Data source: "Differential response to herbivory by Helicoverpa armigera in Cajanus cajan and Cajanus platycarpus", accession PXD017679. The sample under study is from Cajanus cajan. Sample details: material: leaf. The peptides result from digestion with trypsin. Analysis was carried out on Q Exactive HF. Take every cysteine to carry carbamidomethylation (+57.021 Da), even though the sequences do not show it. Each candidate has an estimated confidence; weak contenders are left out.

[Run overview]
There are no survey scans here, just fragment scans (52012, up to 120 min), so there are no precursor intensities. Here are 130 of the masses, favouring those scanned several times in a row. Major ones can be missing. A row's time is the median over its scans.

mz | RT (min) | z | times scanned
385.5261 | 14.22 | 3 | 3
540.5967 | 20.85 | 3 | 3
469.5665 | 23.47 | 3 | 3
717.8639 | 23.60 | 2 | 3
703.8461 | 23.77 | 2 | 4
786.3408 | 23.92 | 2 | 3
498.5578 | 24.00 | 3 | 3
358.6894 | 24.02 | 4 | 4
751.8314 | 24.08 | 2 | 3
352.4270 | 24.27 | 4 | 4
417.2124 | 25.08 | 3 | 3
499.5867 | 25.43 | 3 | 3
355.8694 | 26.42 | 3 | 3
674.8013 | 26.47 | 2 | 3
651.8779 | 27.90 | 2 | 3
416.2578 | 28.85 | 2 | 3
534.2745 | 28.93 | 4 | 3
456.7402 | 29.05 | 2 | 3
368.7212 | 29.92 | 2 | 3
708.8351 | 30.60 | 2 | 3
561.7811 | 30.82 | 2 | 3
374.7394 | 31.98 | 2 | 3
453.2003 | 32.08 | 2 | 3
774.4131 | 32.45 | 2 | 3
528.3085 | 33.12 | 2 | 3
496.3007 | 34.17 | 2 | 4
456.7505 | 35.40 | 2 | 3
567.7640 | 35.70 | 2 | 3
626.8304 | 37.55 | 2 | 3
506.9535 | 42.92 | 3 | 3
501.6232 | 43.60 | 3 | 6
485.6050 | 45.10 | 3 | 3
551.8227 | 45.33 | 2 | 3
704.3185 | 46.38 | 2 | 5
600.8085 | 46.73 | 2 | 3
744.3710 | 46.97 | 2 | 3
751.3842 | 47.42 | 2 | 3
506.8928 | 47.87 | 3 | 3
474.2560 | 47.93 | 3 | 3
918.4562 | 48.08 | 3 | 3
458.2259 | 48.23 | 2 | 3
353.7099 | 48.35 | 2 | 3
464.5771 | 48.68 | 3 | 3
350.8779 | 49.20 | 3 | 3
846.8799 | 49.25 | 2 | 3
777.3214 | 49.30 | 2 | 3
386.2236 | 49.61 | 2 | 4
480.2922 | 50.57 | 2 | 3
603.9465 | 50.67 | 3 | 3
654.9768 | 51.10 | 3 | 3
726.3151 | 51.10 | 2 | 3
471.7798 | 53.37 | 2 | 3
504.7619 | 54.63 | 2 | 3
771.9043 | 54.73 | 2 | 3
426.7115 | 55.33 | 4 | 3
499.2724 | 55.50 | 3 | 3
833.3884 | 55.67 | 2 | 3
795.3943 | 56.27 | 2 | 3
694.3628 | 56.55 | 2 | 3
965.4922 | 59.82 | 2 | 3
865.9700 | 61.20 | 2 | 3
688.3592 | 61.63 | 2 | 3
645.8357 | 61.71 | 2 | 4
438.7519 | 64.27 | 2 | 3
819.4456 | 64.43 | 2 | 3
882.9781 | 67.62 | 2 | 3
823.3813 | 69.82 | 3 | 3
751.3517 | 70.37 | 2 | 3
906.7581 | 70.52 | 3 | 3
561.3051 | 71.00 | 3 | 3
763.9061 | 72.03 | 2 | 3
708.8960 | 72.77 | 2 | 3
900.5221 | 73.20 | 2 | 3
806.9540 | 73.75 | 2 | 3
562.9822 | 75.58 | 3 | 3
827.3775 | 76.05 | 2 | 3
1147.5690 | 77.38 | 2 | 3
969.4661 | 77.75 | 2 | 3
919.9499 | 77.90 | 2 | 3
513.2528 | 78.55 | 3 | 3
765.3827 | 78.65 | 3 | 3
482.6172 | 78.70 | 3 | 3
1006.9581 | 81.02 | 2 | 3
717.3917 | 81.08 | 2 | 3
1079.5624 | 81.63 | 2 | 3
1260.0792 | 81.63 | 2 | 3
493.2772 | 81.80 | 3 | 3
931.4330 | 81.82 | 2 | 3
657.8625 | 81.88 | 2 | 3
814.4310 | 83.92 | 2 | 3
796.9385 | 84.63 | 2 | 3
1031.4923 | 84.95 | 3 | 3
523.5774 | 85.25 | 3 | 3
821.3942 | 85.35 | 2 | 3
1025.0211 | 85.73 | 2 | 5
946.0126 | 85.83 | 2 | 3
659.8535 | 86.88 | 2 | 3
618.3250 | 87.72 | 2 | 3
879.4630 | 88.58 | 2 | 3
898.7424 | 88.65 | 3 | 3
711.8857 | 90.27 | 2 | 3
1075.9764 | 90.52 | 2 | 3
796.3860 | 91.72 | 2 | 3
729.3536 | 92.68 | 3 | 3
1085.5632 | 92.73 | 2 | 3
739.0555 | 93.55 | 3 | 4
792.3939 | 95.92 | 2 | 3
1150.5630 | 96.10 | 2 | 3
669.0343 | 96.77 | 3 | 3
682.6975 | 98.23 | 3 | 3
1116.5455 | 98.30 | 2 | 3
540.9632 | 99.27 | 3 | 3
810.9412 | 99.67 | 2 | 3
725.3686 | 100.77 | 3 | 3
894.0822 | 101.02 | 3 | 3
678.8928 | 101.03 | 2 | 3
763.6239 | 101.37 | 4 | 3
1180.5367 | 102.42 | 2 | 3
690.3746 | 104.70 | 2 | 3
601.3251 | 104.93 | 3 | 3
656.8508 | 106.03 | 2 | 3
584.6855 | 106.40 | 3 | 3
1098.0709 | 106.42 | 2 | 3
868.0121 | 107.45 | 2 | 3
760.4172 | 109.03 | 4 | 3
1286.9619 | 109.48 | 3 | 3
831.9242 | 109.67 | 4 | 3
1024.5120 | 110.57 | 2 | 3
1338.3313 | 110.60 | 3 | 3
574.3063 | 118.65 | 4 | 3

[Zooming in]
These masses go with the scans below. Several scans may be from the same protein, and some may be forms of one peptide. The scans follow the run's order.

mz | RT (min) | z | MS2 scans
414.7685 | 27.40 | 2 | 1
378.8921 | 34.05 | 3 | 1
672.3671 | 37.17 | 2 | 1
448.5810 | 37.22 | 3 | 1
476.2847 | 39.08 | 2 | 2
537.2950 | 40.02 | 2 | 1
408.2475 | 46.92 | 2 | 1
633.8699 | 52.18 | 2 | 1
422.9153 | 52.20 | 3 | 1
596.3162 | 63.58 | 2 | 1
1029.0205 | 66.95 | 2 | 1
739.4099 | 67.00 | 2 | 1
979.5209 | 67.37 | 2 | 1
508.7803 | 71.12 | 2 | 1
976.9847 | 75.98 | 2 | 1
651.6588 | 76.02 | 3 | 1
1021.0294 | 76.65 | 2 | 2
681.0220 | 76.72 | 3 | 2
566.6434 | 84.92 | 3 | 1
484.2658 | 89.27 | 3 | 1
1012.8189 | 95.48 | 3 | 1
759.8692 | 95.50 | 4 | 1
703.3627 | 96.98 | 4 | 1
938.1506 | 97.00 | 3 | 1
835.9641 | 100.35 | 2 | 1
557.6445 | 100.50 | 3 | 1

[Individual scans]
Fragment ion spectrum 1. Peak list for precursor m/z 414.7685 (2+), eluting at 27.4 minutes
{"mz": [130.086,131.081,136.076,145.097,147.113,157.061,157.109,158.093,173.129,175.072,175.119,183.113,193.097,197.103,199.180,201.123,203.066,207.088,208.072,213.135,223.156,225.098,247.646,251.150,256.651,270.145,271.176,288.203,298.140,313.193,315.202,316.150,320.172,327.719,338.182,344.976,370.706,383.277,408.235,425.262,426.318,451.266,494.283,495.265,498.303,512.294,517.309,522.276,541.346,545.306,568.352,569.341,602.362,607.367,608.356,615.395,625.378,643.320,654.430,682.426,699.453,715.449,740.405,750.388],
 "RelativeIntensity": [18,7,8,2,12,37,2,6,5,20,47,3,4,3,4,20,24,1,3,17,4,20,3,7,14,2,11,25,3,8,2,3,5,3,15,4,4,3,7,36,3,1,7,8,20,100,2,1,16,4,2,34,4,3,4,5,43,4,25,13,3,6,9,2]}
Call: IIRDAIK, probability 0.85
Fragment assignments: y1-NH3+ (130.086) | y1+ (147.113) | a2+ (199.180) | b3+ (383.277) | b4+ (498.303) | a5+ (541.346) | b5+ (569.341) | y5+ (602.362) | a6+ (654.430) | b6+ (682.426) | y6+ (715.449)

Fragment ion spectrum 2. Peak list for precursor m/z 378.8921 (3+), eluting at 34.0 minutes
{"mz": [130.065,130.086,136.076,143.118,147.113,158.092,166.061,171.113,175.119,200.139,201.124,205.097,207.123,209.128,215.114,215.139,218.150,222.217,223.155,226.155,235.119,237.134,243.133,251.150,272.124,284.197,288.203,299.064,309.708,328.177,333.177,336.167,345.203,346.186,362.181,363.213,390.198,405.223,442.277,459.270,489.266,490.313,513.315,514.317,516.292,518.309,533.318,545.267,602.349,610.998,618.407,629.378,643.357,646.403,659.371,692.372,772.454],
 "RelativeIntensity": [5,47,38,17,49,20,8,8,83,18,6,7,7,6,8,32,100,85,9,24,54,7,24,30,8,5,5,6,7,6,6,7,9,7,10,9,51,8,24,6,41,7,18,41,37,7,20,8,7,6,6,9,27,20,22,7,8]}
Call: KPHLGLVGDAK, probability 0.99
Fragment assignments: y1-NH3+ (130.086) | internal LG-CO (143.118) | y1+ (147.113) | internal LG (171.113) | y2-H2O+ (200.139) | y2-NH3+ (201.124) | internal PH-CO (207.123) | b2-NH3+ (209.128) | y2+ (218.150) | internal HL-CO (223.155) | b2+ (226.155) | internal PH (235.119) | internal HL (251.150) | internal VGD (272.124) | internal LGL (284.197) | y3+ (333.177) | b3-H2O+ (345.203) | b3-NH3+ (346.186) | b3+ (363.213) | y4+ (390.198) | internal PHLG (405.223) | y5+ (489.266) | b5-NH3+ (516.292) | internal PHLGL (518.309) | b5+ (533.318) | y6+ (602.349) | a6+ (618.407) | b6-NH3+ (629.378) | b6+ (646.403) | y7+ (659.371) | y8+ (772.454)

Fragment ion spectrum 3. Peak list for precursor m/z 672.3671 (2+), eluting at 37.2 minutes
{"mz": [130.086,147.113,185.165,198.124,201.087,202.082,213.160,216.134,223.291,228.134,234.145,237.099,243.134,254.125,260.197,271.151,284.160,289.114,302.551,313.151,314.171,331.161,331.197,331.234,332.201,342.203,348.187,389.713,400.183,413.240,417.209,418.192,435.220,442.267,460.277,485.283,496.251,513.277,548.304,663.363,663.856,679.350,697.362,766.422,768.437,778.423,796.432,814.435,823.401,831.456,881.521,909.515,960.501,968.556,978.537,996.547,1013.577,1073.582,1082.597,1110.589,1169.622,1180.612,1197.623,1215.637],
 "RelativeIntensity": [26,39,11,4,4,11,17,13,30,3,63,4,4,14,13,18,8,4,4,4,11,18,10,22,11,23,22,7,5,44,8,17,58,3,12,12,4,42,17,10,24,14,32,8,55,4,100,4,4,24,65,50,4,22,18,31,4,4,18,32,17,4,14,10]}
Call: NRIEPSVISNSK, probability 0.99
Fragment assignments: y1-NH3+ (130.086) | y1+ (147.113) | internal VI-CO (185.165) | internal SN (202.082) | internal VI (213.160) | y2-H2O+ (216.134) | y2+ (234.145) | internal IE (243.134) | b2-NH3+ (254.125) | b2+ (271.151) | internal PSV (284.160) | internal SNS (289.114) | y3-NH3+ (331.161) | y3+ (348.187) | b7-H2O++ (389.713) | y4-H2O+ (417.209) | y4-NH3+ (418.192) | y4+ (435.220) | a4+ (485.283) | b4-NH3+ (496.251) | b4+ (513.277) | y5+ (548.304) | precursor-H2O++ (663.363) | precursor-NH3++ (663.856) | b6-H2O+ (679.350) | b6+ (697.362) | a7+ (768.437) | b7-H2O+ (778.423) | b7+ (796.432) | y8-NH3+ (814.435) | y8+ (831.456) | a8+ (881.521) | b8+ (909.515) | y9+ (960.501) | a9+ (968.556) | b9-H2O+ (978.537) | b9+ (996.547) | y10+ (1073.582) | a10+ (1082.597) | b10+ (1110.589) | a11+ (1169.622) | b11+ (1197.623)

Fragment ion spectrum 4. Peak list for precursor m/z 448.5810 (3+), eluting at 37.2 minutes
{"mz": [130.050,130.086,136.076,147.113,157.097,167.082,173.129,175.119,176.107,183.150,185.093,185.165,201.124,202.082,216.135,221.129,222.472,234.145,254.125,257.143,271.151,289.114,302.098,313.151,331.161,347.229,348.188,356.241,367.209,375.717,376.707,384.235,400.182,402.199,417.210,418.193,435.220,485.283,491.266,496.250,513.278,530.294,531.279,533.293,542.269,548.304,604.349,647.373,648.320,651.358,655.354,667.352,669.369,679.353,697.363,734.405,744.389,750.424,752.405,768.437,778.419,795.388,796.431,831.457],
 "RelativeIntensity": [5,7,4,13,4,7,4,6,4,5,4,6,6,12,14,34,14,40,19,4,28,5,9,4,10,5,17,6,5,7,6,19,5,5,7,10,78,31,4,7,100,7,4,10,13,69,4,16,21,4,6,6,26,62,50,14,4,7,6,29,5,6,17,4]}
Same neutral mass as scan 3, at another charge and at about the same time. Shared peaks include that scan's b6+, b7+, y1+, y2+, y3+, y4+, y5+ and y8+.
Call: NRIEPSVISNSK, probability 0.99
Fragment assignments: y1-NH3+ (130.086) | y1+ (147.113) | internal PS-CO (157.097) | internal PS-H2O (167.082) | internal IS-CO (173.129) | internal PS (185.093) | internal IS (201.124) | internal SN (202.082) | y2-H2O+ (216.135) | y2+ (234.145) | b2-NH3+ (254.125) | b4++ (257.143) | b2+ (271.151) | internal SNS (289.114) | y3-NH3+ (331.161) | y3+ (348.188) | a3+ (356.241) | b3-NH3+ (367.209) | b3+ (384.235) | internal ISNS (402.199) | y4-H2O+ (417.210) | y4-NH3+ (418.193) | y4+ (435.220) | a4+ (485.283) | b4-NH3+ (496.250) | b4+ (513.278) | y5-H2O+ (530.294) | y5-NH3+ (531.279) | y5+ (548.304) | y6+ (647.373) | a6+ (669.369) | b6-H2O+ (679.353) | b6+ (697.363) | y7+ (734.405) | a7+ (768.437) | b7-H2O+ (778.419) | b7+ (796.431) | y8+ (831.457)

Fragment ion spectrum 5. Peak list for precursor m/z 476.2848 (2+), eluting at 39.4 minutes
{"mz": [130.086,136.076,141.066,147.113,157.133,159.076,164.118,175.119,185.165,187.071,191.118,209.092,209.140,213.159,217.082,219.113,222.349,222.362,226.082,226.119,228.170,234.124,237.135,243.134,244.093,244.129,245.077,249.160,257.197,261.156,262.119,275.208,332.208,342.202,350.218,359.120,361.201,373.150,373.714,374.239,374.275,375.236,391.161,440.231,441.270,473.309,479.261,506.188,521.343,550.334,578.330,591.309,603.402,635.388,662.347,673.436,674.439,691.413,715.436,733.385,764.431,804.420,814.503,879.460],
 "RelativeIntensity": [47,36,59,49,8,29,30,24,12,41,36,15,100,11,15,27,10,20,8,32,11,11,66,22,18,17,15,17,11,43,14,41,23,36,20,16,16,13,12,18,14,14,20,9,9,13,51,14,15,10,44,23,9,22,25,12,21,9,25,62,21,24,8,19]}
Call: HVIEVLNK, probability 0.99
Fragment assignments: y1-NH3+ (130.086) | y1+ (147.113) | a2+ (209.140) | b2+ (237.135) | y2-NH3+ (244.129) | y2+ (261.156) | b3-H2O+ (332.208) | internal VIE (342.202) | b3+ (350.218) | y3+ (374.239) | internal VIEV (441.270) | y4+ (473.309) | b4+ (479.261) | a5+ (550.334) | b5+ (578.330) | b6+ (691.413) | y6+ (715.436) | y7+ (814.503)

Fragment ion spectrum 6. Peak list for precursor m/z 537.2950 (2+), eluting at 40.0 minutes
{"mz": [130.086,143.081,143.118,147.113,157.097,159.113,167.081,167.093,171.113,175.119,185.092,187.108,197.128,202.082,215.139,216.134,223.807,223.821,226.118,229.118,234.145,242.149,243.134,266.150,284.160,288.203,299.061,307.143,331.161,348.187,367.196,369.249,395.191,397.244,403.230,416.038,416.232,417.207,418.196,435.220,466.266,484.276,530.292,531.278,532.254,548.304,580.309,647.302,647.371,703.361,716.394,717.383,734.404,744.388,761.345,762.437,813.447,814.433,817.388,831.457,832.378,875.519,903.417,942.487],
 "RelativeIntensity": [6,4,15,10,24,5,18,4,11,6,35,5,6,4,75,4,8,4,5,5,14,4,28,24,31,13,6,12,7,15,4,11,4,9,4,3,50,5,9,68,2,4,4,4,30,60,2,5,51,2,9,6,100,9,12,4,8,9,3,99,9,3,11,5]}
Compared with scan 3, the neutral mass is about 270.14 Da lighter. The peaks in common include scan 3's y1+, y2+, y3+, y4+, y5+ and y8+. Shifted by that mass: that scan's b4+ to 243.134 (b2+ here).
Call: IEPSVISNSK, probability 0.99
Fragment assignments: y1-NH3+ (130.086) | y1+ (147.113) | internal PS-CO (157.097) | internal SV-CO (159.113) | internal PS-H2O (167.081) | internal PS (185.092) | internal SV (187.108) | internal SN (202.082) | a2+ (215.139) | y2-H2O+ (216.134) | y2+ (234.145) | b2+ (243.134) | internal PSV-H2O (266.150) | internal PSV (284.160) | y3-NH3+ (331.161) | y3+ (348.187) | internal PSVI (397.244) | y8++ (416.232) | y4-H2O+ (417.207) | y4-NH3+ (418.196) | y4+ (435.220) | internal PSVIS (484.276) | y5-H2O+ (530.292) | y5-NH3+ (531.278) | y5+ (548.304) | y6+ (647.371) | y7-H2O+ (716.394) | y7-NH3+ (717.383) | y7+ (734.404) | y8-H2O+ (813.447) | y8-NH3+ (814.433) | y8+ (831.457) | y9-H2O+ (942.487)

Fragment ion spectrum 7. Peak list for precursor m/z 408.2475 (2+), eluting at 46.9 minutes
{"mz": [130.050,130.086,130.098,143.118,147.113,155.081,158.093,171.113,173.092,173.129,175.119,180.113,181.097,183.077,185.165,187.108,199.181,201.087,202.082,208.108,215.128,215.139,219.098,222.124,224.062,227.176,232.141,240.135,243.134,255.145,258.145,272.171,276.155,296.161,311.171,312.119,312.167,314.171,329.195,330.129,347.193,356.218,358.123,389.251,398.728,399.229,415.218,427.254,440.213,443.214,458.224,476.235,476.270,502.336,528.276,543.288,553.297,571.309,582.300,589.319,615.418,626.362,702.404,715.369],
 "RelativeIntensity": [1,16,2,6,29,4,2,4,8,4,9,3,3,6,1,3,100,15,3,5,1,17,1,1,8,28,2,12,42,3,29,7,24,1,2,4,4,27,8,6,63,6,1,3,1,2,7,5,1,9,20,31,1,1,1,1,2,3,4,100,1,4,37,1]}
Call: LLLEAEK, probability 0.99
Fragment assignments: y1-NH3+ (130.086) | y1+ (147.113) | internal EA-CO (173.092) | internal EA-H2O (183.077) | a2+ (199.181) | internal EA (201.087) | internal LE-CO (215.139) | b2+ (227.176) | internal LE (243.134) | y2-H2O+ (258.145) | y2+ (276.155) | internal LEA-H2O (296.161) | internal EAE-H2O (312.119) | internal LEA (314.171) | internal EAE (330.129) | y3+ (347.193) | internal LLE (356.218) | internal LLEA (427.254) | internal LEAE (443.214) | y4-H2O+ (458.224) | y4+ (476.235) | y5-H2O+ (571.309) | y5+ (589.319) | y6+ (702.404)

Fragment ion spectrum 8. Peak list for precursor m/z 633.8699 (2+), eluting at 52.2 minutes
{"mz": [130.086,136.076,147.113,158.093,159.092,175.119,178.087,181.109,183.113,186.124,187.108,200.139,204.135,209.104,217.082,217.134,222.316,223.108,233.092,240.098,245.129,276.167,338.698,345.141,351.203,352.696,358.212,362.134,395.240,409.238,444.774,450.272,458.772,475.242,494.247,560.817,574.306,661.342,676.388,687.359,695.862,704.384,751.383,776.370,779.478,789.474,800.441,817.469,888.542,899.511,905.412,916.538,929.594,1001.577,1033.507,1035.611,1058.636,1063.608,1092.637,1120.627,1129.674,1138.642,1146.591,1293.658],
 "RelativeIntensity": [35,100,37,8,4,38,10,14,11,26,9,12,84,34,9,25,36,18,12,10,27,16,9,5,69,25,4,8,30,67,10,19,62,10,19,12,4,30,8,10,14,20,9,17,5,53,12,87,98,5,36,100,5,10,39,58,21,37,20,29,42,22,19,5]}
Call: HAERPLIVFGK, probability 0.99
Fragment assignments: y1-NH3+ (130.086) | y1+ (147.113) | a2+ (181.109) | y2-H2O+ (186.124) | y2-NH3+ (187.108) | y2+ (204.135) | b2+ (209.104) | y3+ (351.203) | b6++ (352.696) | b7++ (409.238) | y4+ (450.272) | b8++ (458.772) | b4+ (494.247) | b10++ (560.817) | a6+ (676.388) | b6-NH3+ (687.359) | b6+ (704.384) | a7+ (789.474) | b7-NH3+ (800.441) | b7+ (817.469) | a8+ (888.542) | b8-NH3+ (899.511) | b8+ (916.538) | y8+ (929.594) | a9+ (1035.611) | y9+ (1058.636) | b9+ (1063.608) | a10+ (1092.637) | b10+ (1120.627) | y10+ (1129.674)

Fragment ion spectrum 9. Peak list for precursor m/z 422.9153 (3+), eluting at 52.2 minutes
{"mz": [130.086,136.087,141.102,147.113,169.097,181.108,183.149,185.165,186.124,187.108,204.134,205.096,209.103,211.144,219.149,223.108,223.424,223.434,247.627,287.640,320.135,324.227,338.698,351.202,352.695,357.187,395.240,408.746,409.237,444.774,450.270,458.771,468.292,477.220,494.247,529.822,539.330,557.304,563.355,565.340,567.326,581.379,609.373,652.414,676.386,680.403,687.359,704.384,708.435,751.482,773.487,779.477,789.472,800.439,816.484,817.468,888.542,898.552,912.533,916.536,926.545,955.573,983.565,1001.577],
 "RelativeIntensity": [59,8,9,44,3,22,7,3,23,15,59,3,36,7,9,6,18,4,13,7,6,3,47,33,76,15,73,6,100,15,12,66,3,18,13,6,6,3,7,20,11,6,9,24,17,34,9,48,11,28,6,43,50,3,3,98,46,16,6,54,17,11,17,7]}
The same neutral mass as scan 8, at another charge and at about the same time. Shared peaks include scan 8's b7+, b7++, b8+, b8++, y1+, y2+, y3+ and y4+.
Call: HAERPLIVFGK, probability 0.99
Fragment assignments: y1-NH3+ (130.086) | y1+ (147.113) | a2+ (181.108) | internal PL-CO (183.149) | y2-H2O+ (186.124) | y2-NH3+ (187.108) | y2+ (204.134) | internal FG (205.096) | b2+ (209.103) | internal PL (211.144) | b4++ (247.627) | b5-NH3++ (287.640) | b3-H2O+ (320.135) | internal PLI (324.227) | y3+ (351.202) | b6++ (352.695) | internal AER (357.187) | b7++ (409.237) | y4+ (450.270) | b8++ (458.771) | b4-NH3+ (477.220) | b4+ (494.247) | y9++ (529.822) | y5+ (563.355) | y10++ (565.340) | a6+ (676.386) | b6-NH3+ (687.359) | b6+ (704.384) | y7+ (773.487) | a7+ (789.472) | b7-NH3+ (800.439) | b7+ (817.468) | a8+ (888.542) | b8+ (916.536)

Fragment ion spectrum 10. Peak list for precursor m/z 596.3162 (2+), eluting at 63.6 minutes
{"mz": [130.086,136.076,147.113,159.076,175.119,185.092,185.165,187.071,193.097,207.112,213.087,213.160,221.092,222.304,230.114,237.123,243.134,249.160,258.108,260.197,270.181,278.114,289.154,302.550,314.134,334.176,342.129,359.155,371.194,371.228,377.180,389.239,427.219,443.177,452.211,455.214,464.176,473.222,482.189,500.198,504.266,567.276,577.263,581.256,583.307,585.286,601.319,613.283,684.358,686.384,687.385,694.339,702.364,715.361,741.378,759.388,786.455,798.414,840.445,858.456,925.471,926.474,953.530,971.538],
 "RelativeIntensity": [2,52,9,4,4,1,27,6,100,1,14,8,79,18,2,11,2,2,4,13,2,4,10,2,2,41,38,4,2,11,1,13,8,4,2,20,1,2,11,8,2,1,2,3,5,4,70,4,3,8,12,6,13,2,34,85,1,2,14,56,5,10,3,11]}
Call: GYLVGTPDELK, probability 0.99
Fragment assignments: y1-NH3+ (130.086) | immonium Y (136.076) | y1+ (147.113) | internal GT (159.076) | internal PD-CO (185.092) | internal LV-CO (185.165) | a2+ (193.097) | internal PD (213.087) | internal LV (213.160) | b2+ (221.092) | internal EL (243.134) | y2+ (260.197) | internal LVG (270.181) | internal TPD (314.134) | b3+ (334.176) | internal PDE (342.129) | y7-H2O++ (371.194) | y3-H2O+ (371.228) | y3+ (389.239) | internal TPDE (443.177) | internal PDEL (455.214) | y4+ (504.266) | y5-H2O+ (583.307) | y5+ (601.319) | y6-H2O+ (684.358) | y6+ (702.364) | y7-H2O+ (741.378) | y7+ (759.388) | y8-H2O+ (840.445) | y8+ (858.456) | y9-H2O+ (953.530) | y9+ (971.538)

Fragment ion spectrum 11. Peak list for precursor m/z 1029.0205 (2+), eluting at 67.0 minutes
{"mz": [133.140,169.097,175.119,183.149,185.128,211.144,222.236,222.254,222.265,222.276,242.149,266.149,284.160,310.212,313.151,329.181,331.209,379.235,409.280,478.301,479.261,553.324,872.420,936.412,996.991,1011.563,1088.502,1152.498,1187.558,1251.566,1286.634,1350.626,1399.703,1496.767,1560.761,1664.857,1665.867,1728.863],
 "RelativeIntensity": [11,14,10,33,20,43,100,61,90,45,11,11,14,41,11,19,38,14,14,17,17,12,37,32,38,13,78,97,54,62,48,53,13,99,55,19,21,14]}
Call: ALGSPAPIVVSEGANTM[+15.9949]DVGR, probability 0.99
Fragment assignments: y1+ (175.119) | b2+ (185.128) | b3+ (242.149) | internal PAP (266.149) | internal PIV (310.212) | internal GSPA (313.151) | b4+ (329.181) | y3+ (331.209) | internal PAPI (379.235) | internal PIVV (409.280) | internal PAPIV (478.301) | b6-H2O+ (479.261) | y9-CH4SO+ (872.420) | y9+ (936.412) | y11-CH4SO+ (1088.502) | y11+ (1152.498) | y12-CH4SO+ (1187.558) | y12+ (1251.566) | y13-CH4SO+ (1286.634) | y13+ (1350.626) | y15-CH4SO+ (1496.767) | y15+ (1560.761) | y17-CH4SO+ (1664.857) | y17-CH4SO+ iso1 (1665.867) | y17+ (1728.863)

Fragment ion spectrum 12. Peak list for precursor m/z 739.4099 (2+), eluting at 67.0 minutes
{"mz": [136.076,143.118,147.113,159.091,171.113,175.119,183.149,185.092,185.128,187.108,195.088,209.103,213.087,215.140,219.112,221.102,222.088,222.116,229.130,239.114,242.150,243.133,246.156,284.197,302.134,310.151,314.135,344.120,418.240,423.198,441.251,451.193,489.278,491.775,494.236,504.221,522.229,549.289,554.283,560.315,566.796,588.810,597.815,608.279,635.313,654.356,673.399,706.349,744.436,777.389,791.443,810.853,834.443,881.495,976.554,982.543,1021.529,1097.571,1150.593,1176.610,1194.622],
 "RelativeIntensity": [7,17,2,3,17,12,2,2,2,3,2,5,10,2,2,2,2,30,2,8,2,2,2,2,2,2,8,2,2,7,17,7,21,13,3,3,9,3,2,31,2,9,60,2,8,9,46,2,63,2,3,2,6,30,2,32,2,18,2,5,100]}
Call: GLLPDTHALAATAAR, probability 0.99
Fragment assignments: a2+ (143.118) | b2+ (171.113) | y1+ (175.119) | internal PD-CO (185.092) | internal AL (185.128) | internal HA (209.103) | internal PD (213.087) | internal TH-H2O (221.102) | y2-NH3+ (229.130) | internal TH (239.114) | y2+ (246.156) | b3+ (284.197) | internal THA (310.151) | internal PDT (314.135) | y4+ (418.240) | y9++ (441.251) | internal PDTH (451.193) | y5+ (489.278) | y10++ (491.775) | internal PDTHA (522.229) | y11++ (549.289) | y6+ (560.315) | y12-H2O++ (588.810) | y12++ (597.815) | internal PDTHAL (635.313) | y13++ (654.356) | y7+ (673.399) | y8+ (744.436) | y9+ (881.495) | y10+ (982.543) | y11+ (1097.571) | y12-H2O+ (1176.610) | y12+ (1194.622)

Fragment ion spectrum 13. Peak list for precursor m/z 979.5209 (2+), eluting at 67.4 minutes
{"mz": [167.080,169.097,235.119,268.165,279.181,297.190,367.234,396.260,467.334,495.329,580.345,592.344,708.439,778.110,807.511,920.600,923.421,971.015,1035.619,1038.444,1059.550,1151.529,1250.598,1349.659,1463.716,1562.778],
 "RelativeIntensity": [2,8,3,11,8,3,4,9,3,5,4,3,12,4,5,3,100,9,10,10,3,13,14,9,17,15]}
Call: KPAVVNVVIDPYAGSESGR, probability 0.90
Fragment assignments: internal PA (169.097) | internal PAV (268.165) | b3-H2O+ (279.181) | b3+ (297.190) | internal PAVV (367.234) | b4+ (396.260) | a5+ (467.334) | b5+ (495.329) | internal PAVVNV (580.345) | b6-NH3+ (592.344) | b7+ (708.439) | b8+ (807.511) | b9+ (920.600) | y9+ (923.421) | precursor-NH3++ (971.015) | b10+ (1035.619) | y10+ (1038.444) | y11+ (1151.529) | y12+ (1250.598) | y13+ (1349.659) | y14+ (1463.716) | y15+ (1562.778)

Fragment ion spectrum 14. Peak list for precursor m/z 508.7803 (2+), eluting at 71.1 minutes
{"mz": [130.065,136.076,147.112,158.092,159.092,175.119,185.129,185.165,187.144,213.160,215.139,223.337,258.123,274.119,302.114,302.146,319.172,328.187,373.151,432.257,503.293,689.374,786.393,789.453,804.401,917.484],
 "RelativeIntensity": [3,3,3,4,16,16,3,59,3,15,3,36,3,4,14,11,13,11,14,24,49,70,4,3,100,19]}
Call: VLDWALSGR, probability 0.99
Fragment assignments: y1-NH3+ (158.092) | immonium W (159.092) | y1+ (175.119) | internal AL (185.129) | a2+ (185.165) | b2+ (213.160) | internal WA (258.123) | internal DW-CO (274.119) | internal DW (302.114) | y3-NH3+ (302.146) | y3+ (319.172) | b3+ (328.187) | internal DWA (373.151) | y4+ (432.257) | y5+ (503.293) | y6+ (689.374) | y7-H2O+ (786.393) | y7+ (804.401) | y8+ (917.484)

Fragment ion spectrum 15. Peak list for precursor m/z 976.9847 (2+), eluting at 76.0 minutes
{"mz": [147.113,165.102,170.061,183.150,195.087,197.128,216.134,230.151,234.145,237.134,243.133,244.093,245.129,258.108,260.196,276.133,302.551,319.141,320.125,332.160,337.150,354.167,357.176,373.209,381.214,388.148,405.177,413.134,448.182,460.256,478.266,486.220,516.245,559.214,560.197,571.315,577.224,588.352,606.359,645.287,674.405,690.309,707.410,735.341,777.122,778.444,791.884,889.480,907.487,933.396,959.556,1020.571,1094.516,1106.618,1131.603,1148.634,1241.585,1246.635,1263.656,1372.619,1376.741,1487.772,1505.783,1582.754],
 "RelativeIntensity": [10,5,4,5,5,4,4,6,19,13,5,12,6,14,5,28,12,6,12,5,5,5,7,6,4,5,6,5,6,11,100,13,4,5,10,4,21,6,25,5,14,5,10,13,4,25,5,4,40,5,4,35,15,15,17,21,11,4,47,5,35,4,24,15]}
Call: GDFQELDQIEATKPFSK, probability 0.99
Fragment assignments: y1+ (147.113) | y2-H2O+ (216.134) | internal TK (230.151) | y2+ (234.145) | internal EL (243.133) | internal DQ (244.093) | internal PF (245.129) | internal QE (258.108) | internal FQ (276.133) | b3+ (320.125) | internal PFS (332.160) | internal LDQ (357.176) | y3+ (381.214) | internal FQE (405.177) | b4+ (448.182) | y4-H2O+ (460.256) | y4+ (478.266) | internal QELD (486.220) | b5-H2O+ (559.214) | b5-NH3+ (560.197) | b5+ (577.224) | y5-H2O+ (588.352) | y5+ (606.359) | b6+ (690.309) | y6+ (707.410) | y7+ (778.444) | y8-H2O+ (889.480) | y8+ (907.487) | b8+ (933.396) | y9+ (1020.571) | y10-NH3+ (1131.603) | y10+ (1148.634) | y11-NH3+ (1246.635) | y11+ (1263.656) | y12+ (1376.741) | y13-H2O+ (1487.772) | y13+ (1505.783)

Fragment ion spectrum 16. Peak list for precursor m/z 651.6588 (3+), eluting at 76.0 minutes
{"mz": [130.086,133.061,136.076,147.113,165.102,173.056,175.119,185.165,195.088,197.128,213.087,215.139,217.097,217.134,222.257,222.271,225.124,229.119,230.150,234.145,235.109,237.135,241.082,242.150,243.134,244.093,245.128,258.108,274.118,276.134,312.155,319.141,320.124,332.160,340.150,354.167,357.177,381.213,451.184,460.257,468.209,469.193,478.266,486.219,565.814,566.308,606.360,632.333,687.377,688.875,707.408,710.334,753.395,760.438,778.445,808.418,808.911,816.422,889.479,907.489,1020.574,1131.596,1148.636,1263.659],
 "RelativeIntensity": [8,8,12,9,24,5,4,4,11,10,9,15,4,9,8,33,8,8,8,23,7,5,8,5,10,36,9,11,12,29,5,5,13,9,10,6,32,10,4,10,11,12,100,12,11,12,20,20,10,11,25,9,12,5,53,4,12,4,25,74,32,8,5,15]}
Same neutral mass as scan 15, in a different charge state and at about the same time. Recurring here: scan 15's y4+, y5+, y6+, y7+, y8+, y9+, y10+ and y11+.
Call: GDFQELDQIEATKPFSK, probability 0.99
Fragment assignments: y1-NH3+ (130.086) | y1+ (147.113) | b2+ (173.056) | internal EL-CO (215.139) | internal FS-H2O (217.097) | internal PF-CO (217.134) | internal EL-H2O (225.124) | internal LD (229.119) | internal TK (230.150) | y2+ (234.145) | internal FS (235.109) | internal QI (242.150) | internal EL (243.134) | internal DQ (244.093) | internal PF (245.128) | internal QE (258.108) | internal FQ (276.134) | b3+ (320.124) | internal PFS (332.160) | internal LDQ (357.177) | y3+ (381.213) | y4-H2O+ (460.257) | y4+ (478.266) | internal QELD (486.219) | y10-H2O++ (565.814) | y10-NH3++ (566.308) | y5+ (606.360) | y11++ (632.333) | y12++ (688.875) | y6+ (707.408) | y13++ (753.395) | y7-H2O+ (760.438) | y7+ (778.445) | y14-H2O++ (808.418) | y14-NH3++ (808.911) | y8-H2O+ (889.479) | y8+ (907.489) | y9+ (1020.574) | y10-NH3+ (1131.596) | y10+ (1148.636) | y11+ (1263.659)

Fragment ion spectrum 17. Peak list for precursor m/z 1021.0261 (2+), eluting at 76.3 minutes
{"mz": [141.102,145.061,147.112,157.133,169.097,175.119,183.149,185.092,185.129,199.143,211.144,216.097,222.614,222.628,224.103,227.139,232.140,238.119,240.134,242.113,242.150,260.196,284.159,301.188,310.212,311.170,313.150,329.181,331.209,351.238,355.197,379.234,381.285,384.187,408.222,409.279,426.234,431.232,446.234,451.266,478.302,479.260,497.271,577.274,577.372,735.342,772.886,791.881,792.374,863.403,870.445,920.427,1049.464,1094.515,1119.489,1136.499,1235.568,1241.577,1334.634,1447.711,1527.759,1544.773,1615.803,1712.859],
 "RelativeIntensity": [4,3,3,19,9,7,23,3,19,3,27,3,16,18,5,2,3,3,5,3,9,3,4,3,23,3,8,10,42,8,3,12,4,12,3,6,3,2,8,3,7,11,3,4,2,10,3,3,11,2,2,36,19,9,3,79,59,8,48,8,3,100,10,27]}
Compared with scan 11, this peptide measures about 15.99 Da lighter. Shared peaks include scan 11's b2+, b3+, b4+, y1+ and y3+. Shifted by that mass: that scan's y9+ to 920.427, y11+ to 1136.499, y12+ to 1235.568, y13+ to 1334.634, y15+ to 1544.773.
Call: ALGSPAPIVVSEGANTMDVGR, probability 0.99
Fragment assignments: internal PA-CO (141.102) | internal GS (145.061) | a2+ (157.133) | internal PA (169.097) | y1+ (175.119) | internal PI-CO (183.149) | internal SP (185.092) | b2+ (185.129) | internal VV (199.143) | internal PI (211.144) | internal NT (216.097) | internal GSP-H2O (224.103) | y2+ (232.140) | internal GSP (242.113) | b3+ (242.150) | a4+ (301.188) | internal PIV (310.212) | b4-H2O+ (311.170) | internal GSPA (313.150) | b4+ (329.181) | y3+ (331.209) | internal LGSP (355.197) | internal PAPI (379.234) | b5-H2O+ (408.222) | internal PIVV (409.279) | b5+ (426.234) | y4+ (446.234) | internal PAPIV (478.302) | b6-H2O+ (479.260) | b6+ (497.271) | y5+ (577.274) | internal PAPIVV (577.372) | y15++ (772.886) | y8+ (863.403) | y9+ (920.427) | y10+ (1049.464) | y11+ (1136.499) | y12+ (1235.568) | y13+ (1334.634) | y14+ (1447.711) | y15-NH3+ (1527.759) | y15+ (1544.773) | y16+ (1615.803) | y17+ (1712.859)

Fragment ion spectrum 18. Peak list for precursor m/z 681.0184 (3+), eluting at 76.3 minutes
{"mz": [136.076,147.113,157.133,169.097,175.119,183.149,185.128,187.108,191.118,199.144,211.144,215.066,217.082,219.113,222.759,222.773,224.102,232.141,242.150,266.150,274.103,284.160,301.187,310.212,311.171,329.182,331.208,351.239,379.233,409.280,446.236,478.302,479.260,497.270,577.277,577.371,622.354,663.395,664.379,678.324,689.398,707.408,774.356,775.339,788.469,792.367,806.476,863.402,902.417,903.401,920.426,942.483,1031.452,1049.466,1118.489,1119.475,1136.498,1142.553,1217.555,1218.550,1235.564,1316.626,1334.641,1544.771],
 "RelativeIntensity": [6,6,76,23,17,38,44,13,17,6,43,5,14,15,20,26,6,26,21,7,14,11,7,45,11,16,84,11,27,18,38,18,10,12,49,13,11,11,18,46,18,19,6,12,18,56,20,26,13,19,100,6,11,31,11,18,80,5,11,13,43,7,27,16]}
Same neutral mass as scan 17, in a different charge state and at about the same time. Recurring here: scan 17's y5+, y8+, y9+, y10+, y11+, y12+, y13+ and y15+.
Call: ALGSPAPIVVSEGANTMDVGR, probability 0.99
Fragment assignments: a2+ (157.133) | internal PA (169.097) | y1+ (175.119) | internal PI-CO (183.149) | b2+ (185.128) | internal VS (187.108) | internal VV (199.144) | internal PI (211.144) | internal SE (217.082) | y2+ (232.141) | b3+ (242.150) | internal PAP (266.150) | internal SEG (274.103) | a4+ (301.187) | internal PIV (310.212) | b4-H2O+ (311.171) | b4+ (329.182) | y3+ (331.208) | internal PAPI (379.233) | internal PIVV (409.280) | y4+ (446.236) | internal PAPIV (478.302) | b6-H2O+ (479.260) | b6+ (497.270) | y5+ (577.277) | internal PAPIVV (577.371) | y6+ (678.324) | b8-H2O+ (689.398) | b8+ (707.408) | y7-H2O+ (774.356) | y7-NH3+ (775.339) | b9-H2O+ (788.469) | y7+ (792.367) | b9+ (806.476) | y8+ (863.402) | y9-H2O+ (902.417) | y9-NH3+ (903.401) | y9+ (920.426) | y10-H2O+ (1031.452) | y10+ (1049.466) | y11-H2O+ (1118.489) | y11-NH3+ (1119.475) | y11+ (1136.498) | y12-H2O+ (1217.555) | y12-NH3+ (1218.550) | y12+ (1235.564) | y13-H2O+ (1316.626) | y13+ (1334.641) | y15+ (1544.771)

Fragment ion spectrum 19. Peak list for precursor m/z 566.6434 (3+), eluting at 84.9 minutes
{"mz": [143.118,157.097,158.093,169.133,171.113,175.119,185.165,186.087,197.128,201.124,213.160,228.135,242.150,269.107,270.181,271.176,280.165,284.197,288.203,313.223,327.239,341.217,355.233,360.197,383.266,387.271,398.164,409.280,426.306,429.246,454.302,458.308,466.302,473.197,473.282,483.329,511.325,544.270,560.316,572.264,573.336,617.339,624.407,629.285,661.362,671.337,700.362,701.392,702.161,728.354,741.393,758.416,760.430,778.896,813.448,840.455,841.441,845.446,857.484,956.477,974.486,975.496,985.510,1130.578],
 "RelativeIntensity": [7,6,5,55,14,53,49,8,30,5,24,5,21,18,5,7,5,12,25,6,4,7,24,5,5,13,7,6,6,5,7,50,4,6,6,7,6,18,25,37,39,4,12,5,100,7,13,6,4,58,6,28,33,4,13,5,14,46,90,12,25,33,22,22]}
Call: HMFGVVGIPVTSLANR, probability 0.99
Fragment assignments: y1-NH3+ (158.093) | y1+ (175.119) | b2+ (269.107) | internal VGI (270.181) | y3+ (360.197) | b3-H2O+ (398.164) | y8++ (429.246) | b4+ (473.197) | y4+ (473.282) | a5+ (544.270) | y5+ (560.316) | b5+ (572.264) | y6+ (661.362) | b6+ (671.337) | a7+ (700.362) | b7+ (728.354) | y7+ (760.430) | a8+ (813.448) | y8-NH3+ (840.455) | b8+ (841.441) | y8+ (857.484)
Likely co-fragmented peptide: LVAGLLGVESGQDAVIR/3 at m/z 566.32, with b2+ (213.160) | b3+ (284.197) | y2+ (288.203) | b4+ (341.217) | y3+ (387.271) | b5+ (454.302) | y4+ (458.308) | y5+ (573.336) | b7+ (624.407) | y6+ (701.392) | y7+ (758.416) | y8+ (845.446) | y9+ (974.486) | y11+ (1130.578)

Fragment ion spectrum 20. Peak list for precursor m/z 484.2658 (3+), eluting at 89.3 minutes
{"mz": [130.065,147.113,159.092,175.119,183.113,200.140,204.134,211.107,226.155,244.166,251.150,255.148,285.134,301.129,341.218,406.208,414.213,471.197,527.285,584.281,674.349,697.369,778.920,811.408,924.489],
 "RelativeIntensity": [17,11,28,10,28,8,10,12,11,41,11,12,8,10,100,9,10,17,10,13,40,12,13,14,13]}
Call: LNWLLHFGEPPK, probability 0.99
Fragment assignments: y1+ (147.113) | immonium W (159.092) | a2+ (200.140) | b2-NH3+ (211.107) | y2-H2O+ (226.155) | y2+ (244.166) | internal LH (251.150) | internal HF (285.134) | internal NW (301.129) | y3+ (341.218) | y7++ (406.208) | b3+ (414.213) | internal HFGE (471.197) | y5+ (527.285) | y6+ (674.349) | y7+ (811.408) | y8+ (924.489)

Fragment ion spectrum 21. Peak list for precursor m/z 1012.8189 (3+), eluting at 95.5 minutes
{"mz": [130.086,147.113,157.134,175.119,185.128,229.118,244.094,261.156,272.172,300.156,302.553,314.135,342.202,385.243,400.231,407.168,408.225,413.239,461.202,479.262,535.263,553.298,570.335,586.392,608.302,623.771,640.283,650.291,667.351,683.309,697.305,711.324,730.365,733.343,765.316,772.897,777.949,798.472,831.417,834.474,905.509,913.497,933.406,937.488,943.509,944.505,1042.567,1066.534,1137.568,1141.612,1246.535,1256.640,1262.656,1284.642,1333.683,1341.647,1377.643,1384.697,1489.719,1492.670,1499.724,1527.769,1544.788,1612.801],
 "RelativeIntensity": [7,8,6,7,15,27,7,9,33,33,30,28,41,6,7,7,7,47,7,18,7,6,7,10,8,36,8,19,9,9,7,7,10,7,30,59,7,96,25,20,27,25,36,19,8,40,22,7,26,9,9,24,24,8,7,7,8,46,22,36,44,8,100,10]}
Call: DGPHKDDPAPTDFVPNAGYHALIEAFGGK, probability 0.99
Fragment assignments: y1-NH3+ (130.086) | y1+ (147.113) | y3+ (261.156) | internal PTD (314.135) | b4+ (407.168) | y4+ (408.225) | internal PTDF (461.202) | y5+ (479.262) | b5+ (535.263) | y6+ (608.302) | b12++ (623.771) | internal PNAGYH (640.283) | b6+ (650.291) | y13++ (667.351) | b13++ (697.305) | b7+ (765.316) | y15++ (772.897) | y8+ (834.474) | y9+ (905.509) | b9+ (933.406) | y10+ (1042.567) | b12+ (1246.535) | y12+ (1262.656) | y13+ (1333.683) | b14+ (1492.670) | y15-NH3+ (1527.769) | y15+ (1544.788)

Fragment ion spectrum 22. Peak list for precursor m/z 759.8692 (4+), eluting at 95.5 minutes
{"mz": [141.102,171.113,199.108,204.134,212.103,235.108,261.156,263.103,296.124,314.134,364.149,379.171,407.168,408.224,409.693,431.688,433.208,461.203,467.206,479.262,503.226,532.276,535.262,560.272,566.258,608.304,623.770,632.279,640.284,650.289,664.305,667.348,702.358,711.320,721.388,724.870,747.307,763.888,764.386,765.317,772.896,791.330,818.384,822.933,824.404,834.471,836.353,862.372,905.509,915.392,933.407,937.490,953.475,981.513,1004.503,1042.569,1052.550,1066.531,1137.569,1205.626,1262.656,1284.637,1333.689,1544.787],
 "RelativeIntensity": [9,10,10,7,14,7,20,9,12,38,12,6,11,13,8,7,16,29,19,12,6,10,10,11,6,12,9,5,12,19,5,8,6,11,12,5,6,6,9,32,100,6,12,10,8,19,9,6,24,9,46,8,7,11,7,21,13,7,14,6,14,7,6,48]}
The same neutral mass as scan 21, at another charge and at about the same time. Shared peaks include that scan's y8+, y9+, y10+, y12+, y13+, y13++, y15+ and y15++.
Call: DGPHKDDPAPTDFVPNAGYHALIEAFGGK, probability 0.99
Fragment assignments: internal PT-CO (171.113) | internal PT (199.108) | y2+ (204.134) | internal PN (212.103) | internal DF-CO (235.108) | y3+ (261.156) | internal DF (263.103) | internal PTD-H2O (296.124) | internal PTD (314.134) | internal TDF (364.149) | a4+ (379.171) | b4+ (407.168) | y4+ (408.224) | b8++ (431.688) | internal PTDF (461.203) | b9++ (467.206) | y5+ (479.262) | internal PNAGY (503.226) | b5+ (535.262) | internal PTDFV (560.272) | b11++ (566.258) | y6+ (608.304) | b12++ (623.770) | b6-H2O+ (632.279) | internal PNAGYH (640.284) | b6+ (650.289) | y13++ (667.348) | b20+++ (711.320) | y7+ (721.388) | b7-H2O+ (747.307) | y15-H2O++ (763.888) | y15-NH3++ (764.386) | b7+ (765.317) | y15++ (772.896) | y8+ (834.471) | b8+ (862.372) | y9+ (905.509) | b9-H2O+ (915.392) | b9+ (933.407) | y18++ (953.475) | y10+ (1042.569) | y11+ (1205.626) | y12+ (1262.656) | y13+ (1333.689) | y15+ (1544.787)

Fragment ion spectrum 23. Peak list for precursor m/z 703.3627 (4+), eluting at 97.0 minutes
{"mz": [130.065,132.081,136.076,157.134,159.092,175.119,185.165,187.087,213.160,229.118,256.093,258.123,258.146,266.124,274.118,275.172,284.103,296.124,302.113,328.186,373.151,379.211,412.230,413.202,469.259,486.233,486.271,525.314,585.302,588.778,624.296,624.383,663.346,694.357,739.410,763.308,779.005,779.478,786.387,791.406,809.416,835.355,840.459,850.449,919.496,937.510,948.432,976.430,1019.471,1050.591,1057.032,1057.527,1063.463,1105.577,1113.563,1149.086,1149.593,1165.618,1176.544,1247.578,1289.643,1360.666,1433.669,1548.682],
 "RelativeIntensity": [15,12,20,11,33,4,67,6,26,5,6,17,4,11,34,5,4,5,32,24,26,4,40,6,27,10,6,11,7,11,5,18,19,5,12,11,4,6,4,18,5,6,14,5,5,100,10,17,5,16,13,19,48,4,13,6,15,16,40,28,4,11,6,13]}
Call: VLDWALSGRPGGCYLDLPTDVLHQK, probability 0.99
Fragment assignments: immonium Y (136.076) | immonium W (159.092) | a2+ (185.165) | b2+ (213.160) | internal LD (229.118) | internal WA (258.123) | y2-NH3+ (258.146) | internal HQ (266.124) | internal DW-CO (274.118) | y2+ (275.172) | internal DW (302.113) | b3+ (328.186) | internal DWA (373.151) | internal LHQ (379.211) | y3+ (412.230) | internal PTDV (413.202) | y8++ (469.259) | internal LDWA (486.233) | y4+ (525.314) | b5+ (585.302) | y5+ (624.383) | internal PTDVLH (663.346) | y6+ (739.410) | y7+ (840.459) | y8-H2O+ (919.496) | y8+ (937.510) | y9+ (1050.591) | y19++ (1057.032) | y19++ iso1 (1057.527) | y20++ (1113.563) | y21++ (1149.086) | y21++ iso1 (1149.593) | y10+ (1165.618)

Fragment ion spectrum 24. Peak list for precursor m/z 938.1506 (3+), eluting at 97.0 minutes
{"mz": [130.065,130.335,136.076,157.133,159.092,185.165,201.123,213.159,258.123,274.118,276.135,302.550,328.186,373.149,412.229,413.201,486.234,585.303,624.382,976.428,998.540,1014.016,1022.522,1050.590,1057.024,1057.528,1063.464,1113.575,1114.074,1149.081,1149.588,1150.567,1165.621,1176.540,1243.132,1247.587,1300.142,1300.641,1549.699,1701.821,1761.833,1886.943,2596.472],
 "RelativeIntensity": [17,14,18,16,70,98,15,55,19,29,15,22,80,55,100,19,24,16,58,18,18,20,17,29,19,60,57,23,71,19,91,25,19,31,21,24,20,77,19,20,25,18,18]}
Call: VLDWALSGRPGGCYLDLPTDVLHQK with an M+2 precursor, probability 0.90
Fragment assignments: immonium Y (136.076) | immonium W (159.092) | a2+ (185.165) | internal LS (201.123) | b2+ (213.159) | internal WA (258.123) | b3+ (328.186) | internal DWA (373.149) | y3+ (412.229) | internal PTDV (413.201) | internal LDWA (486.234) | b5+ (585.303) | y5+ (624.382) | b9+ (998.540) | y9+ (1050.590) | y19++ (1057.024) | y19++ iso1 (1057.528) | y20++ (1113.575) | y20++ iso1 (1114.074) | y21++ (1149.081) | y21++ iso1 (1149.588) | y10+ (1165.621)

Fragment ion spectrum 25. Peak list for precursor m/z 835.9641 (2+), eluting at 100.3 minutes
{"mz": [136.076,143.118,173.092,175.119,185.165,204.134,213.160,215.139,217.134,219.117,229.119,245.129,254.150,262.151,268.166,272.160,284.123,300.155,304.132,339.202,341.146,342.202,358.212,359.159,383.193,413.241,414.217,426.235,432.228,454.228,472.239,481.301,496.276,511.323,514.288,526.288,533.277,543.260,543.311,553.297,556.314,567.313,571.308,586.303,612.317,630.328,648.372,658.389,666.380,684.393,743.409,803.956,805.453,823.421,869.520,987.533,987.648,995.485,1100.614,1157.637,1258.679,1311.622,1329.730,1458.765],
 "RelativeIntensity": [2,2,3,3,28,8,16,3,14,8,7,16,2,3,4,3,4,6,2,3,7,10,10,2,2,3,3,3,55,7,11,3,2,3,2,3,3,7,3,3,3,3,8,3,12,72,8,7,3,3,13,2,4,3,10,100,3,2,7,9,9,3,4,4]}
Call: LVEATGIPFLPTPMGK, probability 0.99
Fragment assignments: internal AT (173.092) | a2+ (185.165) | y2+ (204.134) | b2+ (213.160) | internal PF-CO (217.134) | internal VE (229.119) | internal PF (245.129) | internal TGI-H2O (254.150) | internal GIP (268.166) | internal TGI (272.160) | internal VEA (300.155) | b3+ (342.202) | internal IPF (358.212) | internal EATG (359.159) | b4+ (413.241) | y4-H2O+ (414.217) | y4+ (432.228) | b5-H2O+ (496.276) | b5+ (514.288) | y5+ (533.277) | a6+ (543.311) | b6-H2O+ (553.297) | internal PFLPT (556.314) | b6+ (571.308) | y6-H2O+ (612.317) | y6+ (630.328) | b7-H2O+ (666.380) | b7+ (684.393) | y7+ (743.409) | y9+ (987.533) | y10+ (1100.614) | y11+ (1157.637) | y12+ (1258.679) | y13+ (1329.730) | y14+ (1458.765)

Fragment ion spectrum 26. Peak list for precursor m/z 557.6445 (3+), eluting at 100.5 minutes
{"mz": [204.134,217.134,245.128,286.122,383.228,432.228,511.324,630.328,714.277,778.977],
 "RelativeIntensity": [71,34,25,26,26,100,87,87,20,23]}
Same neutral mass as scan 25, at another charge and at about the same time. Shared peaks include scan 25's y2+, y4+ and y6+.
Call: LVEATGIPFLPTPMGK, probability 0.60
Fragment assignments: y2+ (204.134) | internal PF-CO (217.134) | internal PF (245.128) | internal PMG (286.122) | y4+ (432.228) | y6+ (630.328)

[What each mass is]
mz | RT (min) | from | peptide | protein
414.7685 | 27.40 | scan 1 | IIRDAIK | 2-hydroxyacyl-CoA lyase (A0A151TX24)
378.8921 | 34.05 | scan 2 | KPHLGLVGDAK | 2-hydroxyacyl-CoA lyase (A0A151TX24)
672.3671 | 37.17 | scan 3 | NRIEPSVISNSK | 2-hydroxyacyl-CoA lyase (A0A151TX24)
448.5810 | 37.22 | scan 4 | NRIEPSVISNSK | 2-hydroxyacyl-CoA lyase (A0A151TX24)
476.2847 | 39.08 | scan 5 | HVIEVLNK | 2-hydroxyacyl-CoA lyase (A0A151TX24)
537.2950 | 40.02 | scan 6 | IEPSVISNSK | 2-hydroxyacyl-CoA lyase (A0A151TX24)
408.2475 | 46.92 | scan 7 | LLLEAEK | 2-hydroxyacyl-CoA lyase (A0A151TX24)
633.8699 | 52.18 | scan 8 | HAERPLIVFGK | 2-hydroxyacyl-CoA lyase (A0A151TX24)
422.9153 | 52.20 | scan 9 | HAERPLIVFGK | 2-hydroxyacyl-CoA lyase (A0A151TX24)
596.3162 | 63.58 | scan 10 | GYLVGTPDELK | 2-hydroxyacyl-CoA lyase (A0A151TX24)
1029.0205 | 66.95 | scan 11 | ALGSPAPIVVSEGANTM[+15.9949]DVGR | 2-hydroxyacyl-CoA lyase (A0A151TX24)
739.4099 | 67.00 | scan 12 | GLLPDTHALAATAAR | 2-hydroxyacyl-CoA lyase (A0A151TX24)
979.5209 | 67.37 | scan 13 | KPAVVNVVIDPYAGSESGR | 2-hydroxyacyl-CoA lyase (A0A151TX24)
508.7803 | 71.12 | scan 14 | VLDWALSGR | 2-hydroxyacyl-CoA lyase (A0A151TX24)
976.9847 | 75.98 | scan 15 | GDFQELDQIEATKPFSK | 2-hydroxyacyl-CoA lyase (A0A151TX24)
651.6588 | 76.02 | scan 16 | GDFQELDQIEATKPFSK | 2-hydroxyacyl-CoA lyase (A0A151TX24)
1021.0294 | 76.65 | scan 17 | ALGSPAPIVVSEGANTMDVGR | 2-hydroxyacyl-CoA lyase (A0A151TX24)
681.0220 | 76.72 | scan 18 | ALGSPAPIVVSEGANTMDVGR | 2-hydroxyacyl-CoA lyase (A0A151TX24)
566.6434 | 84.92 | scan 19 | HMFGVVGIPVTSLANR | 2-hydroxyacyl-CoA lyase (A0A151TX24)
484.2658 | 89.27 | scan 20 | LNWLLHFGEPPK | 2-hydroxyacyl-CoA lyase (A0A151TX24)
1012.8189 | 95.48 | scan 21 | DGPHKDDPAPTDFVPNAGYHALIEAFGGK | 2-hydroxyacyl-CoA lyase (A0A151TX24)
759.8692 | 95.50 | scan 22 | DGPHKDDPAPTDFVPNAGYHALIEAFGGK | 2-hydroxyacyl-CoA lyase (A0A151TX24)
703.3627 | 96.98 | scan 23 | VLDWALSGRPGGCYLDLPTDVLHQK | 2-hydroxyacyl-CoA lyase (A0A151TX24)
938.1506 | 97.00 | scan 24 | VLDWALSGRPGGCYLDLPTDVLHQK with an M+2 precursor | 2-hydroxyacyl-CoA lyase (A0A151TX24)
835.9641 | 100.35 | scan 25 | LVEATGIPFLPTPMGK | 2-hydroxyacyl-CoA lyase (A0A151TX24)
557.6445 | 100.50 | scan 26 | LVEATGIPFLPTPMGK (uncertain) | 2-hydroxyacyl-CoA lyase (A0A151TX24), if the peptide is right

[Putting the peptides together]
- Scans 1, 2, 3, 4, 5, 6, 7, 8, 9, 10, 11, 12, 13, 14, 15, 16, 17, 18, 19, 20, 21, 22, 23, 24 and 25: 18 peptides of 2-hydroxyacyl-CoA lyase (KK1_010833, A0A151TX24). These scans cover residues 20-35, 109-125, 143-167, 176-182, 185-196, 206-216, 230-260, 277-288, 309-327, 376-403, 490-529 and 540-558 of its 563 residues. Scan 26 may belong here too.